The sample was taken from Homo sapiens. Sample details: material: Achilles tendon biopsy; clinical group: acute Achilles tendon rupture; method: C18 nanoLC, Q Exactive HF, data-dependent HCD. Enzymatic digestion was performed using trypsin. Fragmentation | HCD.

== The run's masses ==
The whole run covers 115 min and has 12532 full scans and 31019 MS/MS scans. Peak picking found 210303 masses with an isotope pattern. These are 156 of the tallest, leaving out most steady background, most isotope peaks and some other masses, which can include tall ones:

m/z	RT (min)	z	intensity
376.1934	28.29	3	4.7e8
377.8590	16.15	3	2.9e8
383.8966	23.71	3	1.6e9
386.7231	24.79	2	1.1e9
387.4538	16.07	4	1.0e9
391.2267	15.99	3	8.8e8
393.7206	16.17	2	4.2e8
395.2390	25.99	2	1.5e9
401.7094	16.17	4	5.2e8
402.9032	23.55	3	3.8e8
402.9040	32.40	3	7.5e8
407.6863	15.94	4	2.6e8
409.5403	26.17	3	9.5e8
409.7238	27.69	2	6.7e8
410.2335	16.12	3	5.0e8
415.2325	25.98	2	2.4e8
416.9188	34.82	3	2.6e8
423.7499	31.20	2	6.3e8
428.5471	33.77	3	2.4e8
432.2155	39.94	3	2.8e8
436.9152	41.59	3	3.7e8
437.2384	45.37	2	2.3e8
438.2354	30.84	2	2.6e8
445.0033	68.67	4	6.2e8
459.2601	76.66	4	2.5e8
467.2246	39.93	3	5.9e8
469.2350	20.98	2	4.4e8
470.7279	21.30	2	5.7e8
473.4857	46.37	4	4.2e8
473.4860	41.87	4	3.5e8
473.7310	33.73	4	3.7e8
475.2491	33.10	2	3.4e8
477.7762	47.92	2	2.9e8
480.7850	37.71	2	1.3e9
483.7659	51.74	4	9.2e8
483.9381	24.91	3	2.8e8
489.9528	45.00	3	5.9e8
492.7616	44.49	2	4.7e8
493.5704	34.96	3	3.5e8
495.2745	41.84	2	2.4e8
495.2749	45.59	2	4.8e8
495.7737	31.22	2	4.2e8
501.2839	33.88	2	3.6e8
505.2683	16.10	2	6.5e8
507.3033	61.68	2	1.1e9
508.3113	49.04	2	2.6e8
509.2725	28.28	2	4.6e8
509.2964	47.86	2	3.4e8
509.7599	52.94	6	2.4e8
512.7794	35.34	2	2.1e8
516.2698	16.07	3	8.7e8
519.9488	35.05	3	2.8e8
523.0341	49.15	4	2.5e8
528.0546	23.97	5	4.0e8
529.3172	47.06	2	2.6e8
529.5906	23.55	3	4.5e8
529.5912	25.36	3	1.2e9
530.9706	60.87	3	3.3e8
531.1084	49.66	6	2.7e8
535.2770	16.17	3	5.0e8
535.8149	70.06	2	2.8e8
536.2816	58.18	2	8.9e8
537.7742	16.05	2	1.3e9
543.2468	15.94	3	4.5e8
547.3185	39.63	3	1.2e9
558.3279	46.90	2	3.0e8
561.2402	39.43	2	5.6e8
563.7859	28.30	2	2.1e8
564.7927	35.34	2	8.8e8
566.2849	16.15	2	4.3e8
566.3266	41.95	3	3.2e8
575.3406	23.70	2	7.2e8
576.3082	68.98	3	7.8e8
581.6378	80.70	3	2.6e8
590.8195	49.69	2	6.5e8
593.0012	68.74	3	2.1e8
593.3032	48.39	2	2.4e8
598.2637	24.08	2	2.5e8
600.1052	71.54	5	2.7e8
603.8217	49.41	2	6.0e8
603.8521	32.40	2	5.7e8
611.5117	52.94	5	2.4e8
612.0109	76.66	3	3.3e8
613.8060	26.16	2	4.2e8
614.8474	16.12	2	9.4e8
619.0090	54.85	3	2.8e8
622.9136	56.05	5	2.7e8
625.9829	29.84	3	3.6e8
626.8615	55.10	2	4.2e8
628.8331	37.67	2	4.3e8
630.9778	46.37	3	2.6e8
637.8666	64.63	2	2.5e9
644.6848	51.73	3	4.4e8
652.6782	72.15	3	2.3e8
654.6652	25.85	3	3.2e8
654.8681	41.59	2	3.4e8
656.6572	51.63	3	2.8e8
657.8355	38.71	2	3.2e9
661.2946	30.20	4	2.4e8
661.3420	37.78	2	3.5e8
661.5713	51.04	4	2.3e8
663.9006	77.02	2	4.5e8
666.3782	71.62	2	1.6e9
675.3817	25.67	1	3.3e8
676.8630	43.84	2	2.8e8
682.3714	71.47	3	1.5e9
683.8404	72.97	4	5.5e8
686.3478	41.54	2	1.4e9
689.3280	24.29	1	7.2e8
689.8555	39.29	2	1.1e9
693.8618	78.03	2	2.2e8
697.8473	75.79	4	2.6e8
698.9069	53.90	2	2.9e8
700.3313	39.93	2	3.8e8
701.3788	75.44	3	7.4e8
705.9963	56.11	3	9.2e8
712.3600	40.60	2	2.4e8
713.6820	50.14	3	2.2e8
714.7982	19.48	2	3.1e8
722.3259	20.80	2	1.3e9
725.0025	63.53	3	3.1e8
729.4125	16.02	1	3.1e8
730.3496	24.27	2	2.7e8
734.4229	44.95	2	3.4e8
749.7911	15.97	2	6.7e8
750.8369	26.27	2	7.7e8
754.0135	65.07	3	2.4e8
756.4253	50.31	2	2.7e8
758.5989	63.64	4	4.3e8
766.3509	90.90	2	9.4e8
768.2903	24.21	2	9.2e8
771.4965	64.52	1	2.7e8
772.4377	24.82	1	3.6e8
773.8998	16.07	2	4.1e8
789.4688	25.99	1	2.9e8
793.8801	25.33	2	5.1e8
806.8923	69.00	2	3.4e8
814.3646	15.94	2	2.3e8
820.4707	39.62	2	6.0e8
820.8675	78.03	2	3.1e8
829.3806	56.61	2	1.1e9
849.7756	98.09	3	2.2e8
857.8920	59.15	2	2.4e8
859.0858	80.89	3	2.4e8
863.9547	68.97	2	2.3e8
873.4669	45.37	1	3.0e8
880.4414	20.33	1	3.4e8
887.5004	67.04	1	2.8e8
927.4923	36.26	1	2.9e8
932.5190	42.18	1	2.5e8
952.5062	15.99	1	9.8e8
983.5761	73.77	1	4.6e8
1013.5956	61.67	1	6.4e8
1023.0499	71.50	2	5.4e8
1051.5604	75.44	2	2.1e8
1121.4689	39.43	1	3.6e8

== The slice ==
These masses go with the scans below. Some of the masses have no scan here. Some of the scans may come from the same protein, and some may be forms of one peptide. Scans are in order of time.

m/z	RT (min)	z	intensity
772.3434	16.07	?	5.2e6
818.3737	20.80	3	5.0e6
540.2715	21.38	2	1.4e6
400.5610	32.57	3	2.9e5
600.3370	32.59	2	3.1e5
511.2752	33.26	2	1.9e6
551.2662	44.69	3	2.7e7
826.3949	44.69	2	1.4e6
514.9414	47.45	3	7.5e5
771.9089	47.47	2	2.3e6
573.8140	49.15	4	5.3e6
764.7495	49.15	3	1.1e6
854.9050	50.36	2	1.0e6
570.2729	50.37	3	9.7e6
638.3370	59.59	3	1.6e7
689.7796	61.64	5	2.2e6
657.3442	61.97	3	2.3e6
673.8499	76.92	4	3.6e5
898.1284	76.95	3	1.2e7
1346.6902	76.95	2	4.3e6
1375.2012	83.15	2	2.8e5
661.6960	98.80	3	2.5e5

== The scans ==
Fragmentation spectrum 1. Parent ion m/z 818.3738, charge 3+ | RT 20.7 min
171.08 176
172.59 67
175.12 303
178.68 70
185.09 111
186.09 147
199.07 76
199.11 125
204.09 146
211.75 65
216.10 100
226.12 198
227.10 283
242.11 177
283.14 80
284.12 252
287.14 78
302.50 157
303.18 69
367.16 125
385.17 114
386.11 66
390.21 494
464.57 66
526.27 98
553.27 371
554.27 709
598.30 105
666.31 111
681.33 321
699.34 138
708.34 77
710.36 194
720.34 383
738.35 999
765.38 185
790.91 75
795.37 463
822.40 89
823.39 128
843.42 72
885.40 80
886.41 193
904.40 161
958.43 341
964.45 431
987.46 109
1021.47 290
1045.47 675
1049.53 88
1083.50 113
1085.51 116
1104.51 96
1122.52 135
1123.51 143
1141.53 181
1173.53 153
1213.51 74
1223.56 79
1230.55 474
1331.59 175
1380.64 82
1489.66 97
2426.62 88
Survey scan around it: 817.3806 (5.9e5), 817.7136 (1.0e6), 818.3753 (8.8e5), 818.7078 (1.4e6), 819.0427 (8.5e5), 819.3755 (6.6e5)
Identified fragments: y1 +R = 175.12, y2 +Q = 303.18, y3 +S = 390.21, y4 +Y = 553.27, y5 +Q = 681.33, y6 +N = 795.37, y7 +Y = 958.43, y8 +S = 1045.47, y9 +Q = 1173.53, y10 +G = 1230.55, y11 +T = 1331.59, y11^2+ = 666.31, y13 +GT = 1489.66, b5 = 554.27, b7 +PS = 738.35, b9 +PE = 964.45, b10 +G = 1021.47, b11 +T = 1122.52, b12 +T = 1223.56, y10-17 = 1213.51, b7-18 = 720.34, b11-18 = 1104.51, a5 = 526.27, a7 = 710.36, int. PS = 185.09, int. GQ = 186.09, int. EP-28 = 199.11, int. QS = 216.10, int. EP = 227.10, int. GEP = 284.12, int. TGQ = 287.14, int. PEGT = 385.17, b11 13C = 1123.51
Top candidate: [+57.0215]-RPGGEPSPEGTTGQSYNQYSQR
Estimated probability: 65%
Could also be: none close
Protein: Fibronectin (FN1, P02751), if the peptide is right

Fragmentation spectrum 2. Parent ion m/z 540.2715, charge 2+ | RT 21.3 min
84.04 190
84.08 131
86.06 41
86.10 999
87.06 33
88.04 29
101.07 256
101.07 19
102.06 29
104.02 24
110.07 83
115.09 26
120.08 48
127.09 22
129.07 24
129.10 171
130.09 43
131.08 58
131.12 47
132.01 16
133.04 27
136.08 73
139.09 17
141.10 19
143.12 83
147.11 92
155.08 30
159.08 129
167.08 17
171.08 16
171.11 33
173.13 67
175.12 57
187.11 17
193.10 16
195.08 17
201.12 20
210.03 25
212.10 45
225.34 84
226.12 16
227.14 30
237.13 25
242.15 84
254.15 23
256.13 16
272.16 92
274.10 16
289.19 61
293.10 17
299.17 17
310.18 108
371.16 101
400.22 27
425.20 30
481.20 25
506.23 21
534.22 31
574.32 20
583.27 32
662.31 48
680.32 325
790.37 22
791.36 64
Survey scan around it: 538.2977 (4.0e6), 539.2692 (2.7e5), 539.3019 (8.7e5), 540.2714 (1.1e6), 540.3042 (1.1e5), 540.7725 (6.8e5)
Identified fragments: y1 +K = 147.11, y2 +Y = 310.18, y3 +D = 425.20, y5 +GT = 583.27, y6 +P = 680.32, b2 +TG = 159.08, b3 +L = 272.16, b4 +Q = 400.22, y1-18 = 129.10, y1-17 = 130.09, y6-18 = 662.31, y7-18 = 790.37, y7-17 = 791.36, b3-18 = 254.15, a2 = 131.08, int. PG-28 = 127.09, int. GL-28 = 143.12, int. PG = 155.08, int. GL = 171.11, int. QP = 226.12, int. LQ = 242.15, int. PGT = 256.13, int. GTD = 274.10, int. GLQ = 299.17, int. PGTD = 371.16, int. PGTDY = 534.22, immonium Q-17 = 84.04, immonium K-17 = 84.08, immonium L/I = 86.10, immonium D = 88.04, immonium Q = 101.07, immonium Y = 136.08
Top candidate: TGLQPGTDYK
Estimated probability: 99%
Could also be: none close
Protein: Fibronectin (FN1, P02751)

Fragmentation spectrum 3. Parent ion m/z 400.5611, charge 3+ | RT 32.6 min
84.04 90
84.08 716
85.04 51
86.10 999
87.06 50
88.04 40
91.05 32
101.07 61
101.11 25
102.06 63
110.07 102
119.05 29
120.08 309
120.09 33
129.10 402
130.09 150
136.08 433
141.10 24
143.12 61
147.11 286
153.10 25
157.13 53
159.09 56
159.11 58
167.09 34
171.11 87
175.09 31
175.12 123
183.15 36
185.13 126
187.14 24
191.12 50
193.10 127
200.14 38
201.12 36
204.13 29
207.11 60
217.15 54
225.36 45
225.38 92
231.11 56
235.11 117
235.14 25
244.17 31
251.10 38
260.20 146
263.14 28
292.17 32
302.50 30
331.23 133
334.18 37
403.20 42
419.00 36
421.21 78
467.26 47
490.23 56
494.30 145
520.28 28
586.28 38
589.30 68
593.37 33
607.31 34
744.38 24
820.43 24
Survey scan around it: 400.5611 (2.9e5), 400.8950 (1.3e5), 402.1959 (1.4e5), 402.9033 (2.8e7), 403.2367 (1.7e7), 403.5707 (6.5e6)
Identified fragments: y1 +K = 147.11, y2 +L = 260.20, y3 +A = 331.23, y4 +Y = 494.30, y5 +V = 593.37, b2 +KY = 292.17, b3 +E = 421.21, b4 +V = 520.28, b5 +S = 607.31, y1-18 = 129.10, y1-17 = 130.09, b3-18 = 403.20, b5-18 = 589.30, a1 = 101.11, int. AL-28 = 157.13, int. AL = 185.13, int. YA-28 = 207.11, int. YA = 235.11, int. VY-28 = 235.14, int. VY = 263.14, int. VYA = 334.18, immonium E-18 = 84.04, immonium K-17 = 84.08, immonium L/I = 86.10, immonium E = 102.06, immonium Y = 136.08
Top candidate: KYEVSVYALK
Estimated probability: 99%
Could also be: none close
Protein: Fibronectin (FN1, P02751)

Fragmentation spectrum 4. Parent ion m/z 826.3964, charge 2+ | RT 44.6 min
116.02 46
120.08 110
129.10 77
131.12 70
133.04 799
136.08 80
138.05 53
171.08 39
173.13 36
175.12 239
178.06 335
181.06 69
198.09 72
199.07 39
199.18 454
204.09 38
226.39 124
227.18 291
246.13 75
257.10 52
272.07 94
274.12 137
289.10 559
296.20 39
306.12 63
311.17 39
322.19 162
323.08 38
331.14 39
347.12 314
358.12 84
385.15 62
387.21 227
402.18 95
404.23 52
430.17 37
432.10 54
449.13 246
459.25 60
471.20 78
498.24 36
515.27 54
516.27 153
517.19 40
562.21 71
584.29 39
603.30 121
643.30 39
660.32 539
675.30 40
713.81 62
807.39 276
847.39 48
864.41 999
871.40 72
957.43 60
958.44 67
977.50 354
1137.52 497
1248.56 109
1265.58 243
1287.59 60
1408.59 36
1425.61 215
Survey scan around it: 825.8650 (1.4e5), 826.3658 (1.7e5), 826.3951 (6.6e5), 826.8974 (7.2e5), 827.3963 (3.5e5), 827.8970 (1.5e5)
Identified fragments: y1 +R = 175.12, y2 +F = 322.19, y3 +H = 459.25, y4 +G = 516.27, y5 +S = 603.30, y6 +G = 660.32, y7 +F = 807.39, y8 +G = 864.41, y9 +L = 977.50, y10 +C[+57.0215] = 1137.52, y11 +Q = 1265.58, y12 +C[+57.0215] = 1425.61, b2 +LL = 227.18, b3 +C[+57.0215] = 387.21, b4 +Q = 515.27, b5 +C[+57.0215] = 675.30, y6-17 = 643.30, y8-17 = 847.39, y11-17 = 1248.56, y12-17 = 1408.59, b4-17 = 498.24, a2 = 199.18, int. LC[+57.0215]-28 = 246.13, int. LC[+57.0215] = 274.12, int. C[+57.0215]Q = 289.10, int. C[+57.0215]LG = 331.14, int. LC[+57.0215]Q = 402.18, int. C[+57.0215]QC[+57.0215] = 449.13, int. LC[+57.0215]QC[+57.0215] = 562.21, immonium F = 120.08, immonium C(cam) = 133.04
Top candidate: LLC[+57.0215]QC[+57.0215]LGFGSGHFR
Estimated probability: 99%
Could also be: none close
Protein: Fibronectin (FN1, P02751)

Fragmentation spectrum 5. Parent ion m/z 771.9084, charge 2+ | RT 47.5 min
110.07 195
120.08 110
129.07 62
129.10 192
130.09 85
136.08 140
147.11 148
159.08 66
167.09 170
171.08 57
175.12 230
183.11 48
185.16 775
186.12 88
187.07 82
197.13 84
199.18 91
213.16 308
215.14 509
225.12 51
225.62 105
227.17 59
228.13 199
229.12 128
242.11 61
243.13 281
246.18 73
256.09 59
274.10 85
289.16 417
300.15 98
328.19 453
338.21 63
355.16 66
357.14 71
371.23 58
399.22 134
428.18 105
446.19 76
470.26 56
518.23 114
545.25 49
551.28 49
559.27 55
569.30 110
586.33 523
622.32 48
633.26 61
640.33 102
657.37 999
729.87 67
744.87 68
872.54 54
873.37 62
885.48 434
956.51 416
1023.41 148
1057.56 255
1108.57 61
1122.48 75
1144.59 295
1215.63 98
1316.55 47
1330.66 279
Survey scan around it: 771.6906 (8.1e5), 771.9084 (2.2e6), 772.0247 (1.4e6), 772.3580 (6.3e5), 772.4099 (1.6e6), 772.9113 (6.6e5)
Identified fragments: y1 +R = 175.12, y5 = 586.33, y6 +A = 657.37, y8 +ID = 885.48, y9 +A = 956.51, y10 +T = 1057.56, y11 +S = 1144.59, y12 +A = 1215.63, y13 +D = 1330.66, b2 +VI = 213.16, b3 +D = 328.19, b4 +A = 399.22, b7-18 = 640.33, a2 = 185.16, a4 = 371.23, int. AS = 159.08, int. DA = 187.07, int. NL = 228.13, int. ID = 229.12, int. DAS-18 = 256.09, int. DAS = 274.10, int. IDA = 300.15
Top candidate: VIDASTAIDAPSNLR
Estimated probability: 99%
Could also be: none close
Protein: Fibronectin (FN1, P02751)

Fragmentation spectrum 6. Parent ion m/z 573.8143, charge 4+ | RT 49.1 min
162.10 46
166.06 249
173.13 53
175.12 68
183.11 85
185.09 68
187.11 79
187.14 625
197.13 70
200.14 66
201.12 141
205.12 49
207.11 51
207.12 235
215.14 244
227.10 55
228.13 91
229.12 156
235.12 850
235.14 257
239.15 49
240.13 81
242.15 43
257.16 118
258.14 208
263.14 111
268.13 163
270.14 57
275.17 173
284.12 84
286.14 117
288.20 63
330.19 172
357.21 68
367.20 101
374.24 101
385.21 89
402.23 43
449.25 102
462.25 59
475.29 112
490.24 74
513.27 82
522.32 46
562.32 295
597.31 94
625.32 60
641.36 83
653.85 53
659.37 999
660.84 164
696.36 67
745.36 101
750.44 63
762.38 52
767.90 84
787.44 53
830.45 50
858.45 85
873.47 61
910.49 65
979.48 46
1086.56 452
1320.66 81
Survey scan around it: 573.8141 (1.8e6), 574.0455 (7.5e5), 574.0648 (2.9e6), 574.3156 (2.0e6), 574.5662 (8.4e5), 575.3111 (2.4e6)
Identified fragments: y2 +QK = 275.17, y3 +V = 374.24, y4 +T = 475.29, y5 +S = 562.32, y6 +P = 659.37, y6^2+ = 330.19, y8 +DV = 873.47, b2 +TL = 215.14, b4 +PH = 449.25, b8 = 910.49, b11^2+ +GPE = 597.31, b12^2+ +I = 653.85, b14^2+ +LD = 767.90, y2-18 = 257.16, y2-17 = 258.14, y3-17 = 357.21, y6-18 = 641.36, b2-18 = 197.13, a2 = 187.14, int. TV-28 = 173.13, int. TV-18 = 183.11, int. PS = 185.09, int. NL-28 = 200.14, int. TV = 201.12, int. PH-28 = 207.12, int. PE = 227.10, int. NL = 228.13, int. LD = 229.12, int. PH = 235.12, int. PST-18 = 268.13, int. GPE = 284.12, int. PST = 286.14, int. VPST = 385.21, int. HPNL = 462.25, int. PSTVQ = 513.27, int. PHPNLH = 696.36
Top candidate: TLPHPNLHGPEILDVPSTVQK
Estimated probability: 99%
Could also be: none close
Protein: Fibronectin (FN1, P02751)

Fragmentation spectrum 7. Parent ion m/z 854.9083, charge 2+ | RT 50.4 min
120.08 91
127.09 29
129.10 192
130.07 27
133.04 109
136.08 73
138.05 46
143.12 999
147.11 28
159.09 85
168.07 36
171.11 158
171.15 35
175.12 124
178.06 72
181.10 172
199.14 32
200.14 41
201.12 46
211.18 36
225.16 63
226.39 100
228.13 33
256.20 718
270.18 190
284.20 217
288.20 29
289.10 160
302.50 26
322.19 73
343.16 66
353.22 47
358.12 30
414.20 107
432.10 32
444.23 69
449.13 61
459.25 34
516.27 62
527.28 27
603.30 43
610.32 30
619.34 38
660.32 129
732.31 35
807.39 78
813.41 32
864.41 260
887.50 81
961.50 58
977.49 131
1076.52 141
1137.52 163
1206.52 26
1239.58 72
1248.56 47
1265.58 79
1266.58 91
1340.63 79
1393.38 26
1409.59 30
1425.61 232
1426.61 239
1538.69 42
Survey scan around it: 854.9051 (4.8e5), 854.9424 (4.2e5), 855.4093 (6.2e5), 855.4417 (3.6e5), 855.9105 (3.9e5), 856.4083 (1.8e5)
Relative to scan 4, this peptide measures about 57.02 Da heavier. Shared peaks include scan 4's y5, y6, y7, y8, y9, y10, y11 and y12. Shifted by that mass: scan 4's b2 to 284.20, b3 to 444.23, b5 to 732.31.
Identified fragments: y1 +R = 175.12, y2 +F = 322.19, y3 +H = 459.25, y4 +G = 516.27, y5 +S = 603.30, y6 +G = 660.32, y7 +F = 807.39, y8 +G = 864.41, y9 +L = 977.49, y10 +C[+57.0215] = 1137.52, y11 +Q = 1265.58, y12 +C[+57.0215] = 1425.61, y13 +L = 1538.69, b1 +[+57.0215]-L = 171.11, b2 +L = 284.20, b3 +C[+57.0215] = 444.23, b5 +QC[+57.0215] = 732.31, y11-17 = 1248.56, a1 = 143.12, a2 = 256.20, int. C[+57.0215]Q = 289.10, int. C[+57.0215]QC[+57.0215] = 449.13, immonium F = 120.08, immonium C(cam) = 133.04, y11 13C = 1266.58, y12 13C = 1426.61
Top candidate: [+57.0215]-LLC[+57.0215]QC[+57.0215]LGFGSGHFR
Estimated probability: 90%
Could also be: none close
Protein: Fibronectin (FN1, P02751)

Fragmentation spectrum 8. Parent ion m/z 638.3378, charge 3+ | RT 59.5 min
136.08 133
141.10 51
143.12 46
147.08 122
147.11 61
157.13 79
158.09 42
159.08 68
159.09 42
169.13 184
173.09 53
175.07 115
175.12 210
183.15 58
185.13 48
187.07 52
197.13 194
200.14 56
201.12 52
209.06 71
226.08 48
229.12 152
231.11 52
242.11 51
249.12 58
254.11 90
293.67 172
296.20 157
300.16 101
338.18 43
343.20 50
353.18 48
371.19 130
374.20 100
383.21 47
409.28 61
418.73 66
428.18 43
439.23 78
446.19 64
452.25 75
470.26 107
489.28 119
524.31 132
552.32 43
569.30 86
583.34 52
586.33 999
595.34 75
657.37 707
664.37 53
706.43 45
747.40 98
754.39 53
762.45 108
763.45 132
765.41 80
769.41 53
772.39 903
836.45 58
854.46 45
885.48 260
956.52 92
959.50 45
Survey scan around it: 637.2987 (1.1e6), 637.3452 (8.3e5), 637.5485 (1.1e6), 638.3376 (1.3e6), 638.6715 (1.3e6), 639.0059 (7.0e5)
Relative to scan 5, this peptide measures about 370.19 Da heavier. The peaks in common include that scan's y1, y5, y6, y8 and y9. Shifted by that mass: that scan's b2 to 583.34 (b6 here), b4 to 769.41 (b8 here).
Identified fragments: y1 +R = 175.12, y4 +SNL = 489.28, y5 +P = 586.33, y5^2+ = 293.67, y6 +A = 657.37, y7 +D = 772.39, y8 +I = 885.48, y9 +A = 956.52, b2 +SS = 175.07, b4 +PV = 371.19, b5 +V = 470.26, b6 +I = 583.34, b8 +DA = 769.41, y1-17 = 158.09, y5-17 = 569.30, y7-18 = 754.39, b3-18 = 254.11, b4-18 = 353.18, b5-18 = 452.25, a2 = 147.08, a4 = 343.20, int. AI-28 = 157.13, int. AS = 159.08, int. PV-28 = 169.13, int. TA = 173.09, int. AI = 185.13, int. DA = 187.07, int. PV = 197.13, int. ID-28 = 201.12, int. ID = 229.12, int. PVV = 296.20, int. IDA = 300.16, int. PVVI = 409.28, int. PVVID = 524.31, int. PVVIDA = 595.34
Top candidate: SSPVVIDASTAIDAPSNLR
Estimated probability: 99%
Could also be: none close
Protein: Fibronectin (FN1, P02751)

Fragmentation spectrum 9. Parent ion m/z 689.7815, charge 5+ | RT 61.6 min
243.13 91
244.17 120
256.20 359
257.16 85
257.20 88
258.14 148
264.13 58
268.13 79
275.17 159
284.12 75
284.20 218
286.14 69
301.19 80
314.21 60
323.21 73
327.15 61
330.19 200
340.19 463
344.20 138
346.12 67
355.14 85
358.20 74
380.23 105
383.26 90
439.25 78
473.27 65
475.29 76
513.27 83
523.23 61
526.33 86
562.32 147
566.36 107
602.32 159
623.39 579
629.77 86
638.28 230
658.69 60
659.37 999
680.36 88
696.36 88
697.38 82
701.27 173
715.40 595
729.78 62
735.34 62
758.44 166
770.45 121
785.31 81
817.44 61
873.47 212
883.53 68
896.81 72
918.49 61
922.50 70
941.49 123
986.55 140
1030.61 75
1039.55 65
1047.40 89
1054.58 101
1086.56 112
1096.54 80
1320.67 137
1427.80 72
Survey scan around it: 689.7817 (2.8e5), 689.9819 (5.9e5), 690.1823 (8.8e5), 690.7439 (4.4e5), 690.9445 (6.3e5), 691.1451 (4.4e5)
Relative to scan 6, the neutral mass is about 1152.64 Da heavier. The peaks in common include that scan's y2, y4, y5, y6, y6^2+ and y8.
Identified fragments: y2 +QK = 275.17, y4 +TV = 475.29, y5 +S = 562.32, y6 +P = 659.37, y6^2+ = 330.19, y7 +V = 758.44, y8 +D = 873.47, y9 +L = 986.55, y17^2+ = 922.50, y19^2+ +PH = 1039.55, b2 +KK = 257.20, b4 +TD = 473.27, b5 +E = 602.32, b6 +L = 715.40, b6^2+ = 358.20, b8 +PQ[+0.9840] = 941.49, b9 +L = 1054.58, y2-18 = 257.16, y2-17 = 258.14, b6-18 = 697.38, int. EL = 243.13, int. PST-18 = 268.13, int. GPE = 284.12, int. PST = 286.14, int. LVT = 314.21, int. ELP = 340.19, int. TDE = 346.12, int. PQ[+0.9840]LV = 439.25, int. PSTVQ = 513.27, int. PHPNLH = 696.36
Top candidate: KKTDELPQ[+0.9840]LVTLPHPNLHGPEILDVPSTVQK
Estimated probability: 95%
Could also be: none close
Protein: Fibronectin (FN1, P02751)

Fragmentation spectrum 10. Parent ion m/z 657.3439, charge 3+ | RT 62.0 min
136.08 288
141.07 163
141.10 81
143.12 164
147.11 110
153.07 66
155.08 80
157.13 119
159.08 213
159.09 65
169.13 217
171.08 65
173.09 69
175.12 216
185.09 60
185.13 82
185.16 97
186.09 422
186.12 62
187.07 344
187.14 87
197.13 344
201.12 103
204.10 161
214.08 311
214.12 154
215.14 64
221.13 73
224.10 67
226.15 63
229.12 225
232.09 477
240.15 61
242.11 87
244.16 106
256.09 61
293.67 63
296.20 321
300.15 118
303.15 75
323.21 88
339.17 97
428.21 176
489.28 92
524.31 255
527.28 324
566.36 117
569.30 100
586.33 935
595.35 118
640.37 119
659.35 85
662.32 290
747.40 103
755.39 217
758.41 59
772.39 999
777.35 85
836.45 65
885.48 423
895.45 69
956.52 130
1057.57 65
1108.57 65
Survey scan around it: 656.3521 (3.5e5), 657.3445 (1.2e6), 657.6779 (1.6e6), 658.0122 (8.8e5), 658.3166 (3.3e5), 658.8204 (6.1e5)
Relative to scan 8, the neutral mass is about 57.02 Da heavier. Recurring here: scan 8's y1, y4, y5, y5^2+, y7, y8 and y9. Moved by the same mass: scan 8's b2 to 232.09, b4 to 428.21, b5 to 527.28, b6 to 640.37.
Identified fragments: y1 +R = 175.12, y4 +SNL = 489.28, y5 +P = 586.33, y5^2+ = 293.67, y7 +DA = 772.39, y8 +I = 885.48, y9 +A = 956.52, y10 +T = 1057.57, b2 +[+57.0215]-SS = 232.09, b4 +PV = 428.21, b5 +V = 527.28, b6 +I = 640.37, b7 +D = 755.39, y5-17 = 569.30, b2-18 = 214.08, b9-18 = 895.45, a2 = 204.10, int. AS-18 = 141.07, int. TA-18 = 155.08, int. AI-28 = 157.13, int. AS = 159.08, int. PV-28 = 169.13, int. TA = 173.09, int. SP = 185.09, int. AI = 185.13, int. DA = 187.07, int. PV = 197.13, int. ID-28 = 201.12, int. ID = 229.12, int. PVV = 296.20, int. IDA = 300.15, int. PVVID = 524.31, int. PVVIDA = 595.35
Top candidate: [+57.0215]-SSPVVIDASTAIDAPSNLR
Estimated probability: 70%
Could also be: none close
Protein: Fibronectin (FN1, P02751), if the peptide is right

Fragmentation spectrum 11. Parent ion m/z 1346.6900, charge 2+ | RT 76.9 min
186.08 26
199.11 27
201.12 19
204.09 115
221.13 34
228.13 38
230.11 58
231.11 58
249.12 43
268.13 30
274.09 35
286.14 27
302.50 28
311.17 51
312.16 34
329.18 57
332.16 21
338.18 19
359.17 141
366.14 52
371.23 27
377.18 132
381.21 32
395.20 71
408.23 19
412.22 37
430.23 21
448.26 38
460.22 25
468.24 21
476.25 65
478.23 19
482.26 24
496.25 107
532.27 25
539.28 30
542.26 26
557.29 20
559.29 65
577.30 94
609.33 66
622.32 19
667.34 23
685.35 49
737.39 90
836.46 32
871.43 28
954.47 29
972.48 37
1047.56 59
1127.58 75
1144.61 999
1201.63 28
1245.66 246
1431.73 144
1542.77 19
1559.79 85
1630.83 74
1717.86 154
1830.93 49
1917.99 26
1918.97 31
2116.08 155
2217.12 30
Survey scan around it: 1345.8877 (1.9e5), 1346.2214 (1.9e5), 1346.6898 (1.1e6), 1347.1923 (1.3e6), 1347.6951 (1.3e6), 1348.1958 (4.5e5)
Identified fragments: y2 +YR = 338.18, y3 +G = 395.20, y4 +T = 496.25, y5 +L = 609.33, y6 +Q = 737.39, y7 +V = 836.46, y9 +PN = 1047.56, y10 +P = 1144.61, y11 +T = 1245.66, y12 +W = 1431.73, y13 +Q = 1559.79, y14 +A = 1630.83, y15 +S = 1717.86, y17 +SL = 1917.99, y19 +PT = 2116.08, y20 +T = 2217.12, b2 +FT = 249.12, b3 +Q = 377.18, b4 +V = 476.25, b5 +T = 577.30, y10-17 = 1127.58, y13-17 = 1542.77, b2-18 = 231.11, b3-18 = 359.17, b5-18 = 559.29, a2 = 221.13, a4 = 448.26, int. TP = 199.11, int. VT = 201.12, int. QV = 228.13, int. TQ = 230.11, int. PTS-18 = 268.13, int. PTS = 286.14, int. PNV = 311.17, int. TQV = 329.18, int. PPNV = 408.23, int. TQVT = 430.23, int. PTSLSA = 557.29
Top candidate: FTQVTPTSLSAQWTPPNVQLTGYR
Estimated probability: 99%
Could also be: none close
Protein: Fibronectin (FN1, P02751)

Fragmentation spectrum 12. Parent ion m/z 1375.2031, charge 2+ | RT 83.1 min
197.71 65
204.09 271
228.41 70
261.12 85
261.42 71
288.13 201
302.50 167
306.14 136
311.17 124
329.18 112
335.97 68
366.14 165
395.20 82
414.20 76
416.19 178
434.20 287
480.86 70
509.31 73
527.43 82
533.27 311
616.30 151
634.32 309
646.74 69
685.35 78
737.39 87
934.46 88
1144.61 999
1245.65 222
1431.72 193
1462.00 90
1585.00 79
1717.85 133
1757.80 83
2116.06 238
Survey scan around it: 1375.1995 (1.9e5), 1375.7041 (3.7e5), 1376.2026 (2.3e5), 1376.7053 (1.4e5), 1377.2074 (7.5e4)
Identified fragments: y3 +GYR = 395.20, y6 +QLT = 737.39, y10 = 1144.61, y11 +T = 1245.65, y12 +W = 1431.72, y15 +SAQ = 1717.85, y19 = 2116.06, b2 +[+57.0215]-FT = 306.14, b3 +Q = 434.20, b4 +V = 533.27, b5 +T = 634.32, b2-18 = 288.13, b3-18 = 416.19, b5-18 = 616.30, int. PNV = 311.17, int. TQV = 329.18
Top candidate: [+57.0215]-FTQVTPTSLSAQWTPPNVQLTGYR
Estimated probability: 40%
Could also be: none close
Protein: Fibronectin (FN1, P02751), if the peptide is right

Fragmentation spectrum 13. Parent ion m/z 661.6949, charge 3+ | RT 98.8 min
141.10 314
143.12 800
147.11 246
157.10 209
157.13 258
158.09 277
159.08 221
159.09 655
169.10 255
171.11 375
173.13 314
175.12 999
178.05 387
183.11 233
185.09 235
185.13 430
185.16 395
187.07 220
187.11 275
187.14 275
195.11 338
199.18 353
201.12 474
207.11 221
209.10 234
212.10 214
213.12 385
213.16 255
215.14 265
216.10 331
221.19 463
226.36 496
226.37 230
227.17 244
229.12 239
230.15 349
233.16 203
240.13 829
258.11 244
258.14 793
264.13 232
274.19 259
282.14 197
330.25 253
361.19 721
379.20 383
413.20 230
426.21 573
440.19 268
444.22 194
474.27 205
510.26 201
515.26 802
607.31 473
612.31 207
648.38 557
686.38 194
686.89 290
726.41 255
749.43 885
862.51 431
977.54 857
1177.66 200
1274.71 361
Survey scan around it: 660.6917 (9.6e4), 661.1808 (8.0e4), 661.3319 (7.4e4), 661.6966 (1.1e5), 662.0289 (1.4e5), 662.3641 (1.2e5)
Identified fragments: y1 +R = 175.12, y2 +V = 274.19, y5 +NFL = 648.38, y6 +T = 749.43, y7 +L = 862.51, y8 +D = 977.54, y10 +SI = 1177.66, y11 +P = 1274.71, y12^2+ +P = 686.38, b1 +[+57.0215]-V = 157.10, b2 +T = 258.14, b3 +W = 444.22, b4 +A = 515.26, b5 +P = 612.31, y1-17 = 158.09, b2-18 = 240.13, b3-18 = 426.21, a2 = 230.15, int. AP-28 = 141.10, int. AP = 169.10, int. SI-28 = 173.13, int. SI-18 = 183.11, int. PS = 185.09, int. LV-28 = 185.16, int. LT-28 = 187.14, int. PP = 195.11, int. SI = 201.12, int. LV = 213.16, int. LT = 215.14, int. TN = 216.10, int. ID = 229.12, int. PPS-18 = 264.13, int. PPS = 282.14, int. PPPS = 379.20, int. PSID = 413.20, int. NFLV = 474.27, int. PPSID = 510.26, int. PPPSID = 607.31, immonium W = 159.09, y12^2+ 13C = 686.89
Top candidate: [+57.0215]-VTWAPPPSIDLTNFLVR
Estimated probability: 90%
Could also be: none close
Protein: Fibronectin (FN1, P02751)

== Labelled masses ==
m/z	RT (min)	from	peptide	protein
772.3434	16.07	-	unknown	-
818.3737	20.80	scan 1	[+57.0215]-RPGGEPSPEGTTGQSYNQYSQR (uncertain)	FN1, if the peptide is right
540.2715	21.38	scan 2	TGLQPGTDYK	FN1
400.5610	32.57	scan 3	KYEVSVYALK	FN1
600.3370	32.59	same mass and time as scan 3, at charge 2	KYEVSVYALK	FN1
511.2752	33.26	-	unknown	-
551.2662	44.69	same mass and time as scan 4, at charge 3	LLC[+57.0215]QC[+57.0215]LGFGSGHFR	FN1
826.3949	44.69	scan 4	LLC[+57.0215]QC[+57.0215]LGFGSGHFR	FN1
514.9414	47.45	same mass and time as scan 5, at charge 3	VIDASTAIDAPSNLR	FN1
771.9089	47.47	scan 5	VIDASTAIDAPSNLR	FN1
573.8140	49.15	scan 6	TLPHPNLHGPEILDVPSTVQK	FN1
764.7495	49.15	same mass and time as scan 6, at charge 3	TLPHPNLHGPEILDVPSTVQK	FN1
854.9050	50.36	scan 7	[+57.0215]-LLC[+57.0215]QC[+57.0215]LGFGSGHFR	FN1
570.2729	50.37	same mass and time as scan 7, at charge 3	[+57.0215]-LLC[+57.0215]QC[+57.0215]LGFGSGHFR	FN1
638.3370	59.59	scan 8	SSPVVIDASTAIDAPSNLR	FN1
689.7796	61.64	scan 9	KKTDELPQ[+0.9840]LVTLPHPNLHGPEILDVPSTVQK	FN1
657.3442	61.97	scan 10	[+57.0215]-SSPVVIDASTAIDAPSNLR (uncertain)	FN1, if the peptide is right
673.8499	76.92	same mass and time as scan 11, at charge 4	FTQVTPTSLSAQWTPPNVQLTGYR	FN1
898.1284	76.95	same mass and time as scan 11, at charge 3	FTQVTPTSLSAQWTPPNVQLTGYR	FN1
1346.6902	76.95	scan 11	FTQVTPTSLSAQWTPPNVQLTGYR	FN1
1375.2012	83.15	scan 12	[+57.0215]-FTQVTPTSLSAQWTPPNVQLTGYR (only a guess)	FN1, if the peptide is right
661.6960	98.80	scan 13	[+57.0215]-VTWAPPPSIDLTNFLVR	FN1

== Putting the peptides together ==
- Scans 2, 3, 4, 5, 6, 7, 8, 9, 11 and 13: 9 peptides of Fibronectin (FN1, P02751). These scans cover residues 1376-1392, 1821-1844, 1878-1887, 1962-1971, 1983-2001, 2080-2110 and 2322-2335 of its 2477 residues. Scans 1, 10 and 12 may belong here too.